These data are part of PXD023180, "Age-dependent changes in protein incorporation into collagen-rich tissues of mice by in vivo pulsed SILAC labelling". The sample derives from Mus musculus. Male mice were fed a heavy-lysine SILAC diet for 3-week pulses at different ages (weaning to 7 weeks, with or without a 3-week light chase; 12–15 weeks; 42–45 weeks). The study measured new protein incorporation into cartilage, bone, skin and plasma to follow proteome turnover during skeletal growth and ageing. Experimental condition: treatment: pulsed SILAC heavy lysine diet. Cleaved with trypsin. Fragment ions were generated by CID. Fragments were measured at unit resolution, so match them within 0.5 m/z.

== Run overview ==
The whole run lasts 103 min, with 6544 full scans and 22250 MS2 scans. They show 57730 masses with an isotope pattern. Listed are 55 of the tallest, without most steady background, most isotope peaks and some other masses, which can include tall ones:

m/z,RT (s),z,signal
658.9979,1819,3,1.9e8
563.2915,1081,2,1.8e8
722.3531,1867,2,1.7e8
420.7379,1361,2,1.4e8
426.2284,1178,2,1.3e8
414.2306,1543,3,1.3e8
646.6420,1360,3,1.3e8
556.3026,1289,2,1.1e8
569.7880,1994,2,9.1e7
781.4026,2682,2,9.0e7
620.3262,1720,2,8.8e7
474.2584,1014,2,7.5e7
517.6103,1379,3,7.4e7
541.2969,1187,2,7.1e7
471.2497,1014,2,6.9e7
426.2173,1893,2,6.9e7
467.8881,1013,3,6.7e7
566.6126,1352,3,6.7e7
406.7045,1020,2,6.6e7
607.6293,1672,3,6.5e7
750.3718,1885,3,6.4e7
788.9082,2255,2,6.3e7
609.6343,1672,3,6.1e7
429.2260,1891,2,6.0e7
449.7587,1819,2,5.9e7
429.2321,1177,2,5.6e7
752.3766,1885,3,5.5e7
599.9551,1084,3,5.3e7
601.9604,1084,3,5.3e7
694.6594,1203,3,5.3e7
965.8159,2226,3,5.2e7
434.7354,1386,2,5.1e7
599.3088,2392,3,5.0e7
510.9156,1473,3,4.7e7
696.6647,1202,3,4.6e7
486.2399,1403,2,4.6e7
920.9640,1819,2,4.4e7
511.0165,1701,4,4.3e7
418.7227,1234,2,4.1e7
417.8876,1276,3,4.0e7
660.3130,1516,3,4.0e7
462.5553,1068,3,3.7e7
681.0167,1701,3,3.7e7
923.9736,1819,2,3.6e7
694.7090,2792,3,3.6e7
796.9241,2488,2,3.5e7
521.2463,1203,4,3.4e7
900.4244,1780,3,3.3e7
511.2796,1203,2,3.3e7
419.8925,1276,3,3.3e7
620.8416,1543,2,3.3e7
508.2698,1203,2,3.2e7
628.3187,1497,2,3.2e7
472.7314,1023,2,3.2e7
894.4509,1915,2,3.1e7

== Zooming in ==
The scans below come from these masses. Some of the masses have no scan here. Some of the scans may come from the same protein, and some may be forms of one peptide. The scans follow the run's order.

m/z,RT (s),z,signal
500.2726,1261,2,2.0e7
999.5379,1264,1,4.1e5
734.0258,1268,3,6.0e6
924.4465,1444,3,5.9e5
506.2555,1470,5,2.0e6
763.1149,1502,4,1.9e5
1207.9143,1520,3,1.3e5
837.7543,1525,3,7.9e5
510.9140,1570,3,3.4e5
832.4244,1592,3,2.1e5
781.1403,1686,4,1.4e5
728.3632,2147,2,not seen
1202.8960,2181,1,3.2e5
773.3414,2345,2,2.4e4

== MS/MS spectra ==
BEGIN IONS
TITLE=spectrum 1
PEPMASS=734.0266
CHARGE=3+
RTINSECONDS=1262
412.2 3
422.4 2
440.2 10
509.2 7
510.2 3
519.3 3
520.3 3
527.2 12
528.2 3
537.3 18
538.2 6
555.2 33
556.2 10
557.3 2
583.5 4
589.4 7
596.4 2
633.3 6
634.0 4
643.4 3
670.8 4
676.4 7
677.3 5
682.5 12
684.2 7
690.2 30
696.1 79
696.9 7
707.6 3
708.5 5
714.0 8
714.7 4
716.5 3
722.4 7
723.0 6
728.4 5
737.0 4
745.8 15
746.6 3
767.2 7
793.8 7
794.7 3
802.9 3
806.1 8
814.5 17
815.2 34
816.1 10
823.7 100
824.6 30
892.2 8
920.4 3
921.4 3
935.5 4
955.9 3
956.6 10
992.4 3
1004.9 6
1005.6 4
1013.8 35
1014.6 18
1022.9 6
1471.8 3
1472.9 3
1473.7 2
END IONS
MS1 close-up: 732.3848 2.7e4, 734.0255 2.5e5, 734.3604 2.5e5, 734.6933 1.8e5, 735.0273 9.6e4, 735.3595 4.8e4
Fragment ions:
y_13^2: 690.2
y_15^2 +GP: 767.2
y_16^2 +P[Oxidation]: 823.7
y_17^2 +H: 892.2
y_21^3: 696.1
b_6: 555.2
b_10: 935.5
b_11 +G: 992.4
b_21^2: 1013.8
y_16-18^2: 814.5
b_6-18: 537.3
a_6: 527.2
b_6-18 isotope: 538.2
b_6 isotope: 556.2
Interpretation: DGTSGHP[Oxidation]GPIGPP[Oxidation]GPRGNRGER - 70%
Source protein: Collagen alpha-1(III) chain (Col3a1, P08121), if the peptide is right

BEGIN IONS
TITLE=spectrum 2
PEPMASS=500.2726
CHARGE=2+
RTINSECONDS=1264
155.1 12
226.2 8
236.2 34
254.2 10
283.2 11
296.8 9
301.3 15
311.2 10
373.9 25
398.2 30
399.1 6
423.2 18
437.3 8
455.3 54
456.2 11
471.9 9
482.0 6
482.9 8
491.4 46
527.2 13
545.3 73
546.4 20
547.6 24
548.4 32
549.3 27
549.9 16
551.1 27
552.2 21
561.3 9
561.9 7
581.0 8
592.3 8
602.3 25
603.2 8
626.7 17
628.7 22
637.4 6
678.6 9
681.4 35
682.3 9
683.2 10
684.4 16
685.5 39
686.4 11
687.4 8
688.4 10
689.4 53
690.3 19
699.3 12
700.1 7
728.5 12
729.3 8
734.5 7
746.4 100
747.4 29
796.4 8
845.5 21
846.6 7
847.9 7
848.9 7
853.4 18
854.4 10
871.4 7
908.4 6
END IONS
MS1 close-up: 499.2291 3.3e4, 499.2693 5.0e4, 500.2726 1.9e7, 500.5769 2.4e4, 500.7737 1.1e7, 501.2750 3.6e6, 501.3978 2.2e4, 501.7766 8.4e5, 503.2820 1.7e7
Fragment ions:
y_3 +PGK: 301.3
y_4 +P: 398.2
y_5 +G: 455.3
y_6 +H: 592.3
y_6^2: 296.8
y_7 +P: 689.4
y_8 +G: 746.4
y_8^2: 373.9
y_9 +V: 845.5
y_9^2: 423.2
y_10^2 +P: 471.9
b_2 +GP: 155.1
b_3 +V: 254.2
b_4 +G: 311.2
b_6 +PH: 545.3
b_7 +G: 602.3
b_8 +P: 699.3
b_9 +P: 796.4
b_10 +G: 853.4
y_5-18: 437.3
b_3-18: 236.2
b_6-18: 527.2
a_3: 226.2
a_4 or y_3-18: 283.2
precursor-18^2: 491.4
y_4 isotope: 399.1
y_5 isotope: 456.2
b_6 isotope: 546.4
b_7 isotope: 603.2
y_7 isotope: 690.3
y_8 isotope: 747.4
y_9 isotope: 846.6
b_10 isotope: 854.4
Interpretation: GPVGPHGPPGK - 99%
Source protein: Collagen alpha-1(III) chain (Col3a1, P08121)

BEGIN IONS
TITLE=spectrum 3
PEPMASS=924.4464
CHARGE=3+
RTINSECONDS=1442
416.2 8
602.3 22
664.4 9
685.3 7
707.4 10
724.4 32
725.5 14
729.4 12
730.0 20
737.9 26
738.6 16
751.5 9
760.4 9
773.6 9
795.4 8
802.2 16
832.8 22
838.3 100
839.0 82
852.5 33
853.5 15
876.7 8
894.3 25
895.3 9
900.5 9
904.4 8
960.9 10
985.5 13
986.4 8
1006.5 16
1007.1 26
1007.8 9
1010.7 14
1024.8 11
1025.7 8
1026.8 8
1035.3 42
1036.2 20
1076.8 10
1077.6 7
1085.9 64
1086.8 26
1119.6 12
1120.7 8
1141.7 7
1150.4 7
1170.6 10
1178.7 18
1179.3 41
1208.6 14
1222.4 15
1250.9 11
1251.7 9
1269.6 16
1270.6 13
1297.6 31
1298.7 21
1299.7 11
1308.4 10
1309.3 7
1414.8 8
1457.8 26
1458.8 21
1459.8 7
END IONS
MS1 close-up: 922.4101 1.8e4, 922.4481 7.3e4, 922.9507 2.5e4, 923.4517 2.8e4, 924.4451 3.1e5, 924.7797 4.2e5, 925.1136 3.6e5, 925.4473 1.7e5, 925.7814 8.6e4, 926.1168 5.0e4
Fragment ions:
y_7: 724.4
y_8 +A: 795.4
y_9 +G: 852.5
y_16^2: 737.9
y_17^2 +A: 773.6
y_18^2 +G: 802.2
y_20^2 +PS: 894.3
y_23^2 +PAG: 1006.5
y_24^2 +G: 1035.3
y_25^2 +T: 1085.9
y_26^2 +E: 1150.4
y_27^2 +G: 1178.7
y_28^3 +R: 838.3
y_29^3 +D: 876.7
b_4: 416.2
b_6 +GE: 602.3
b_8 +TG: 760.4
b_11 +PAG: 985.5
b_15: 1297.6
b_22^2: 960.9
b_24^2 +GA: 1024.8
b_28^2: 1222.4
b_29^2 +G: 1250.9
y_7-17: 707.4
y_12-17: 1119.6
y_25-18^2: 1076.8
b_7-18: 685.3
b_14-18: 1208.6
y_7 isotope: 725.5
y_9 isotope: 853.5
b_11 isotope: 986.4
y_12-17 isotope: 1120.7
b_15 isotope: 1298.7
Interpretation: SGDRGETGPAGPSGAP[Oxidation]GPAGARGAP[Oxidation]GPQGPR - 60%
Source protein: Collagen alpha-1(III) chain (Col3a1, P08121), if the peptide is right

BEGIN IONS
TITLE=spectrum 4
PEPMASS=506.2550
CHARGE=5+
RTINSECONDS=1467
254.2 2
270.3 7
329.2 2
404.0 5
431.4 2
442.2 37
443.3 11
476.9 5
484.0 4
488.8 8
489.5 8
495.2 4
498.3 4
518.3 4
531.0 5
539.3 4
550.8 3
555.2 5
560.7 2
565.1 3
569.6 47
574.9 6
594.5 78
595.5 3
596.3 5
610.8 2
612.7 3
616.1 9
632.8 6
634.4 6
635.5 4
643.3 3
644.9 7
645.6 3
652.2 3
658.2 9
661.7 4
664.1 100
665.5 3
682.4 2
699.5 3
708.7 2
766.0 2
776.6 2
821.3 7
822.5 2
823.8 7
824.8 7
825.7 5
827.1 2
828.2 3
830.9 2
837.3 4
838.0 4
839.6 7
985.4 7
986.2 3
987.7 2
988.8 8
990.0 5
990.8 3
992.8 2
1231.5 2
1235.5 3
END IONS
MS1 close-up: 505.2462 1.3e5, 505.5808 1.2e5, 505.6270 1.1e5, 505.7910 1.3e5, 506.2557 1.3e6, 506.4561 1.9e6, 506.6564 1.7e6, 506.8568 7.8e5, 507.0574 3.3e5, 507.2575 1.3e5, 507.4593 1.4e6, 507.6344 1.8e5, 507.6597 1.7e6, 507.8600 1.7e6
Fragment ions:
y_3 +GPR: 329.2
y_4 +P[Oxidation]: 442.2
y_5 +P: 539.3
y_6 +G: 596.3
y_16^2: 766.0
b_19^3: 569.6
b_22^3 +P[Oxidation]IG: 664.1
y_4 isotope: 443.3
Interpretation: GPVGPHGPP[Oxidation]GKDGTSGHPGP[Oxidation]IGPP[Oxidation]GPR - 70%
Source protein: Collagen alpha-1(III) chain (Col3a1, P08121), if the peptide is right

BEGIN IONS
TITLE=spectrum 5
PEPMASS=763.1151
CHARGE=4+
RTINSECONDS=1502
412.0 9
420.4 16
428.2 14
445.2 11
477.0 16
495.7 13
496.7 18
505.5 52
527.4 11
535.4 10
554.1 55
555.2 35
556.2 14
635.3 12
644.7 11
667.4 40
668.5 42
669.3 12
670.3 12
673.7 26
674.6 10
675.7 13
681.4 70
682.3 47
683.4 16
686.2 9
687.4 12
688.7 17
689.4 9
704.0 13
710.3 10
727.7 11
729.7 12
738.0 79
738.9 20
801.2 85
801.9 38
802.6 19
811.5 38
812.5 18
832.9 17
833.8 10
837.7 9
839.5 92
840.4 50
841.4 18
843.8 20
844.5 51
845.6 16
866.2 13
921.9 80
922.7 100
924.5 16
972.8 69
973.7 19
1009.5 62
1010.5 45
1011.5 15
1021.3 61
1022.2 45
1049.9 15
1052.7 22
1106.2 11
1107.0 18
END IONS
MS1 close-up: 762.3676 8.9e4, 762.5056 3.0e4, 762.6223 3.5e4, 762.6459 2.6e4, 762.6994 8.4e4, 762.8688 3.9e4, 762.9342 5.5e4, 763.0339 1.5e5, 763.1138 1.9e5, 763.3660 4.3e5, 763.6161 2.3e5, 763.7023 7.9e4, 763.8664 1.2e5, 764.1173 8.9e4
Fragment ions:
y_7: 667.4
y_9 +GS: 811.5
y_10 +I: 924.5
y_12 +GA: 1052.7
y_22^2: 972.8
y_23^2 +P: 1021.3
y_23^3: 681.4
y_24^2 +G: 1049.9
y_25^2 +P[Oxidation]: 1106.2
y_25^3: 738.0
b_6: 668.5
b_8 +GN: 839.5
b_8^2: 420.4
b_10 +P[Oxidation]G: 1009.5
b_10^2: 505.5
y_6 or b_11^2: 554.1
b_6 isotope: 669.3
y_9 isotope: 812.5
b_8 isotope: 840.4
b_10 isotope: 1010.5
Interpretation: GHRGFP[Oxidation]GNP[Oxidation]GPP[Oxidation]GSP[Oxidation]GAAGHQGAIGSP[Oxidation]GPAGPR - 30%
Source protein: Collagen alpha-1(III) chain (Col3a1, P08121), if the peptide is right

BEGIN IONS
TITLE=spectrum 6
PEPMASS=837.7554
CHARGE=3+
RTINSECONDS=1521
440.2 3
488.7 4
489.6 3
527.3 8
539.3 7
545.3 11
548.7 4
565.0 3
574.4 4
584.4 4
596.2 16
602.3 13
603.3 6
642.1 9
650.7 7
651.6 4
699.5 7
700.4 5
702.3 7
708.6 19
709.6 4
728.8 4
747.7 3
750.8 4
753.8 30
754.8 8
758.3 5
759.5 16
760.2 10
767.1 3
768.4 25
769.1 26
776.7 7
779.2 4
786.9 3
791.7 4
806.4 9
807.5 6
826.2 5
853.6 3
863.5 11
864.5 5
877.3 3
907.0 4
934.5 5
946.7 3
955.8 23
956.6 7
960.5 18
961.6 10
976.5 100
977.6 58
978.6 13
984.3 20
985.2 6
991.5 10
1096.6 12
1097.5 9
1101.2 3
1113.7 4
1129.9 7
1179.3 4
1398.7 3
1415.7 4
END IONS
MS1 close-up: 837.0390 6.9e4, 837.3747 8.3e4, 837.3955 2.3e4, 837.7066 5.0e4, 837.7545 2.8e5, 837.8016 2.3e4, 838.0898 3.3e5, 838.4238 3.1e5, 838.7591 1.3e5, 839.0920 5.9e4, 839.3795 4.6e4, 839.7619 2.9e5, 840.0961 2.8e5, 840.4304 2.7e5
Against scan 2, the neutral mass is about 1511.71 Da heavier. The peaks in common include that scan's b_6 and b_7. Shifted by that mass, divided by the ion's charge: that scan's y_9^2 to 1179.3 (y_25^2 here).
Fragment ions:
y_5: 539.3
y_6 +G: 596.2
y_8 +PI: 806.4
y_9 +G: 863.5
y_10 +P[Oxidation]: 976.5
y_11 +H: 1113.7
y_15: 1415.7
y_15^2: 708.6
y_19^2: 907.0
y_20^2 +P: 955.8
y_21^2 +G: 984.3
y_23^2 +PH: 1101.2
y_25^2 +VG: 1179.3
b_6: 545.3
b_7 +G: 602.3
b_12: 1096.6
b_16: 1398.7
b_6-18: 527.3
b_7-18: 584.4
b_17-18^2: 759.5
b_17^2 or a_9: 768.4
b_7 isotope: 603.3
y_8 isotope: 807.5
y_9 isotope: 864.5
y_10 isotope: 977.6
b_12 isotope: 1097.5
Interpretation: GPVGPHGPPGKDGTSGHP[Oxidation]GPIGPP[Oxidation]GPR - 65%
Source protein: Collagen alpha-1(III) chain (Col3a1, P08121), if the peptide is right

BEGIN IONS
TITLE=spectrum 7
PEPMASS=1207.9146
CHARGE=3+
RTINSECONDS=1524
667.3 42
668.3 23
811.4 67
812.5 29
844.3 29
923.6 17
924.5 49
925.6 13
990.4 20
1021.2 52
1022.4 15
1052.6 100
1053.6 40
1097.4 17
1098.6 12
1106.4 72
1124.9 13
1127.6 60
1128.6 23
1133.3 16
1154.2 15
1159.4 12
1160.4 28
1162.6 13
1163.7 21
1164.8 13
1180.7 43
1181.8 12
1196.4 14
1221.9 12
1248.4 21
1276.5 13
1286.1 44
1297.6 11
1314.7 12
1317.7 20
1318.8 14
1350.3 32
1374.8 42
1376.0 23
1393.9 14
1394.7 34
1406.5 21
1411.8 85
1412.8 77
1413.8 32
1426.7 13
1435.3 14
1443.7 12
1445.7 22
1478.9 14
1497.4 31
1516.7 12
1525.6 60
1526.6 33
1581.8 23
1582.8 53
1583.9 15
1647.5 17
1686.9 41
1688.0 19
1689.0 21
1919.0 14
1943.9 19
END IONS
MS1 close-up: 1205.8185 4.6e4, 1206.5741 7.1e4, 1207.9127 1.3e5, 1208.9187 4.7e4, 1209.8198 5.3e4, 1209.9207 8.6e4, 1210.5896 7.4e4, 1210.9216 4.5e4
Fragment ions:
y_7: 667.3
y_9 +GS: 811.4
y_10 +I: 924.5
y_12 +GA: 1052.6
y_13 +Q: 1180.7
y_14 +H: 1317.7
y_15 +G: 1374.8
y_16 +A: 1445.7
y_17 +A: 1516.7
y_19 +P[Oxidation]G: 1686.9
y_19^2: 844.3
y_22 +P[Oxidation]GS: 1943.9
y_23^2 +P: 1021.2
y_25^2 +P[Oxidation]G: 1106.4
y_28^2 +P[Oxidation]GN: 1248.4
y_30^2 +GF: 1350.3
b_9: 923.6
b_11 +GF: 1127.6
b_13 +P[Oxidation]G: 1297.6
b_14 +N: 1411.8
b_16 +P[Oxidation]G: 1581.8
b_24^2: 1124.9
b_26^2 +GH: 1221.9
b_30^2: 1406.5
b_36^2: 1647.5
y_13-18: 1162.6
b_14-17: 1394.7
b_20-17: 1919.0
y_26-18^2 or y_37-18^3: 1154.2
y_7 isotope: 668.3
y_9 isotope: 812.5
y_10 isotope: 925.6
b_11 isotope: 1128.6
y_13 isotope: 1181.8
y_14 isotope: 1318.8
b_14 isotope: 1412.8
y_19 isotope: 1688.0
Interpretation: GSNGIKGH[Oxidation]RGFP[Oxidation]GNP[Oxidation]GPP[Oxidation]GSP[Oxidation]GAAGHQGAIGSP[Oxidation]GPAGPR - 35%
Source protein: Collagen alpha-1(III) chain (Col3a1, P08121), if the peptide is right

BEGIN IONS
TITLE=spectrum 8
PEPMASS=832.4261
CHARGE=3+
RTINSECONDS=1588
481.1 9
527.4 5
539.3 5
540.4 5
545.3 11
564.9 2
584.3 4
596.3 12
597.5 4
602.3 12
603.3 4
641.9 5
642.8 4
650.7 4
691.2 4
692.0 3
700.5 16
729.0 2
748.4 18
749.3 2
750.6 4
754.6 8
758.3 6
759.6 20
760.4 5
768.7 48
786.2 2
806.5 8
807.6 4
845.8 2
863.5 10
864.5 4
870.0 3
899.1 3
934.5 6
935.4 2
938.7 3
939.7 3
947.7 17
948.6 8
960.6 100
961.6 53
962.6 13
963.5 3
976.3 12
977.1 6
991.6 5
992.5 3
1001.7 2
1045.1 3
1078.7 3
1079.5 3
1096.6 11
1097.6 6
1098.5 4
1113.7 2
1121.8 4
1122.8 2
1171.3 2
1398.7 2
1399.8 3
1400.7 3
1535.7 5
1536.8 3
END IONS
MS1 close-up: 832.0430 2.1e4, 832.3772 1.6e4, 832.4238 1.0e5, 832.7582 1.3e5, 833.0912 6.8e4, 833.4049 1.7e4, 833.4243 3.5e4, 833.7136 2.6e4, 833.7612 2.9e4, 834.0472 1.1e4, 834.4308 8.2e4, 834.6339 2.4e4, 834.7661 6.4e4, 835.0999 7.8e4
Against scan 2, the neutral mass is about 1495.73 Da heavier. The peaks in common include scan 2's b_6 and b_7. Shifted by that mass, divided by the ion's charge: that scan's y_8^2 to 1121.8 (y_24^2 here), y_9^2 to 1171.3 (y_25^2 here).
Fragment ions:
y_5: 539.3
y_6 +G: 596.3
y_8 +PI: 806.5
y_9 +G: 863.5
y_10 +P: 960.6
y_10^2: 481.1
y_15: 1399.8
y_15^2: 700.5
y_19^2: 899.1
y_20^2 +P: 947.7
y_21^2 +G: 976.3
y_24^2 +GPH: 1121.8
y_24^3: 748.4
y_25^2 +V: 1171.3
b_6: 545.3
b_7 +G: 602.3
b_12: 1096.6
b_16: 1398.7
b_17 +H: 1535.7
b_17^2: 768.7
b_7-18: 584.3
b_12-18: 1078.7
b_17-18^2: 759.6
y_6 isotope: 597.5
b_7 isotope: 603.3
y_8 isotope: 807.6
y_9 isotope: 864.5
y_10 isotope: 961.6
y_15 isotope: 1400.7
b_17 isotope: 1536.8
Interpretation: GPVGPHGPPGKDGTSGHPGPIGPP[Oxidation]GPR - 65%
Source protein: Collagen alpha-1(III) chain (Col3a1, P08121), if the peptide is right

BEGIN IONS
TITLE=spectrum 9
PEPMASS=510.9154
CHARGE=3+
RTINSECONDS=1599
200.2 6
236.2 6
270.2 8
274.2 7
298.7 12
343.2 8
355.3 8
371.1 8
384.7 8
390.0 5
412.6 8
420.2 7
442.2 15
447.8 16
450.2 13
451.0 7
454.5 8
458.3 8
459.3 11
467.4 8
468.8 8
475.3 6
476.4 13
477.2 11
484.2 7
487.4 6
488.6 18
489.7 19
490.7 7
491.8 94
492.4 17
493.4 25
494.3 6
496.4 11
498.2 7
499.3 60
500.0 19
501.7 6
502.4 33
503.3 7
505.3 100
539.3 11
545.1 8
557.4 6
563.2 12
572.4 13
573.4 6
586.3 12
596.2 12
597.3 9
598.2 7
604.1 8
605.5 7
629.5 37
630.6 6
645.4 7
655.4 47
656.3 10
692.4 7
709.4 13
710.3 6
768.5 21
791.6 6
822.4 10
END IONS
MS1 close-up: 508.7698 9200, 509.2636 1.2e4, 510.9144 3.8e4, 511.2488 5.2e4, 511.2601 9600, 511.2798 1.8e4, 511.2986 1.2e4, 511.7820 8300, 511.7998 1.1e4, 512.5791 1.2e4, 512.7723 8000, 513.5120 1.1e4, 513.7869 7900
Fragment ions:
y_4: 442.2
y_5 +P: 539.3
y_6 +G: 596.2
y_6^2: 298.7
y_7 +I: 709.4
y_10^2 +P[Oxidation]GP: 488.6
y_11^2 +H: 557.4
y_13^2 +SG: 629.5
b_3 +DGT: 274.2
b_9: 822.4
b_4-18: 343.2
b_10-18^2: 459.3
precursor-18^3: 505.3
y_7 isotope: 710.3
Interpretation: DGTSGHP[Oxidation]GPIGPP[Oxidation]GPR - 55%; else DGTSGHPGP[Oxidation]IGPP[Oxidation]GPR - 5%
Too few site-determining ions to place the modification firmly.
Source protein: Collagen alpha-1(III) chain (Col3a1, P08121), if the peptide is right

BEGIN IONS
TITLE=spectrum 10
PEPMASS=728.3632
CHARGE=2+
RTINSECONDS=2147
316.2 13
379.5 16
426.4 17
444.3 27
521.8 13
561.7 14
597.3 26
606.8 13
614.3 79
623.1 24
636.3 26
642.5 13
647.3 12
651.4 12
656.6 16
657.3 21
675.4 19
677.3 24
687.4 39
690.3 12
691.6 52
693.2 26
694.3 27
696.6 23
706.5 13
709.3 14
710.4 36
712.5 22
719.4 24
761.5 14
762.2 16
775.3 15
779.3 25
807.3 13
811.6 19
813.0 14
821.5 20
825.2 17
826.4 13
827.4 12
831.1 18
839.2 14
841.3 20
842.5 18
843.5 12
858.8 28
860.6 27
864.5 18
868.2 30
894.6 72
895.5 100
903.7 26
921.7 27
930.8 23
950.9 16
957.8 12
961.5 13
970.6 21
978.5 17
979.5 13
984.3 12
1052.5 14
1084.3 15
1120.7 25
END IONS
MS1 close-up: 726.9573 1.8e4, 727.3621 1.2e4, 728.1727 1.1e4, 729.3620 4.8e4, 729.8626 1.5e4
Fragment ions:
y_2 +YK[Label:13C(6)]: 316.2
y_3 +Q: 444.3
y_8: 970.6
y_3-18: 426.4
b_6-17 or y_5-17: 597.3
b_6 or y_5: 614.3
precursor-18^2: 719.4
Interpretation: NAGNEQDLGIQYK[Label:13C(6)] - 98%
Source protein: Catenin alpha-1 (Ctnna1, P26231)

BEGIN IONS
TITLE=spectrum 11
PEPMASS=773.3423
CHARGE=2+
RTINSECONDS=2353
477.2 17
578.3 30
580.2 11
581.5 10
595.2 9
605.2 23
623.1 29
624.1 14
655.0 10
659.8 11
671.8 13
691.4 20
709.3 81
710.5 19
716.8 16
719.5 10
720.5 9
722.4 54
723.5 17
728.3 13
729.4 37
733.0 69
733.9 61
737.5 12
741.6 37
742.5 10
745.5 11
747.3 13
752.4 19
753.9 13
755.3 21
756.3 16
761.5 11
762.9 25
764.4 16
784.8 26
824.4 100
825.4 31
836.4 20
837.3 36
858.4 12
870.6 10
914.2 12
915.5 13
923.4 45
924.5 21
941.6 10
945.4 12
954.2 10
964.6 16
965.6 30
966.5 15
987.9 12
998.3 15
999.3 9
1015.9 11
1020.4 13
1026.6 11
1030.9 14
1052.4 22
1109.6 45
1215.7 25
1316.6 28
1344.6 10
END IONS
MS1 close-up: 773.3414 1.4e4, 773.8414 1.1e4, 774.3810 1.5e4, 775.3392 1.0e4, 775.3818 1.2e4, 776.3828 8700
Fragment ions:
y_6: 709.3
y_7 +D: 824.4
y_8 +V: 923.4
y_9 +W: 1109.6
b_5: 623.1
b_6 +V: 722.4
b_7 +D: 837.3
b_5-18: 605.2
a_9: 1020.4
a_5 or y_5-17: 595.2
precursor-18^2: 764.4
b_5 isotope: 624.1
b_6 isotope: 723.5
y_7 isotope: 825.4
y_8 isotope: 924.5
Interpretation: SGEYWVDPNQGC[Carbamidomethyl]K[Label:13C(6)] - 75%
Source protein: Collagen alpha-1(III) chain (Col3a1, P08121), if the peptide is right

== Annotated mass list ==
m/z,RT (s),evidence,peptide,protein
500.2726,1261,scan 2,GPVGPHGPPGK,Col3a1
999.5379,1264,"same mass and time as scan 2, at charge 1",GPVGPHGPPGK,Col3a1
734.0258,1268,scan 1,DGTSGHP[Oxidation]GPIGPP[Oxidation]GPRGNRGER (uncertain),"Col3a1, if the peptide is right"
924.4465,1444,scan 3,SGDRGETGPAGPSGAP[Oxidation]GPAGARGAP[Oxidation]GPQGPR (uncertain),"Col3a1, if the peptide is right"
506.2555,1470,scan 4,GPVGPHGPP[Oxidation]GKDGTSGHPGP[Oxidation]IGPP[Oxidation]GPR (uncertain),"Col3a1, if the peptide is right"
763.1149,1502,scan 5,GHRGFP[Oxidation]GNP[Oxidation]GPP[Oxidation]GSP[Oxidation]GAAGHQGAIGSP[Oxidation]GPAGPR (only a guess),"Col3a1, if the peptide is right"
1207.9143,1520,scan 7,GSNGIKGH[Oxidation]RGFP[Oxidation]GNP[Oxidation]GPP[Oxidation]GSP[Oxidation]GAAGHQGAIGSP[Oxidation]GPAGPR (only a guess),"Col3a1, if the peptide is right"
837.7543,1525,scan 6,GPVGPHGPPGKDGTSGHP[Oxidation]GPIGPP[Oxidation]GPR (uncertain),"Col3a1, if the peptide is right"
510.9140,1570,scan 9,DGTSGHP[Oxidation]GPIGPP[Oxidation]GPR (uncertain),"Col3a1, if the peptide is right"
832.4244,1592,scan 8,GPVGPHGPPGKDGTSGHPGPIGPP[Oxidation]GPR (uncertain),"Col3a1, if the peptide is right"
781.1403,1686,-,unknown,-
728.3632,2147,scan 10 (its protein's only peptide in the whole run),NAGNEQDLGIQYK[Label:13C(6)],Ctnna1 (rests on one peptide)
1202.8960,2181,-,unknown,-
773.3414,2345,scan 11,SGEYWVDPNQGC[Carbamidomethyl]K[Label:13C(6)] (uncertain),"Col3a1, if the peptide is right"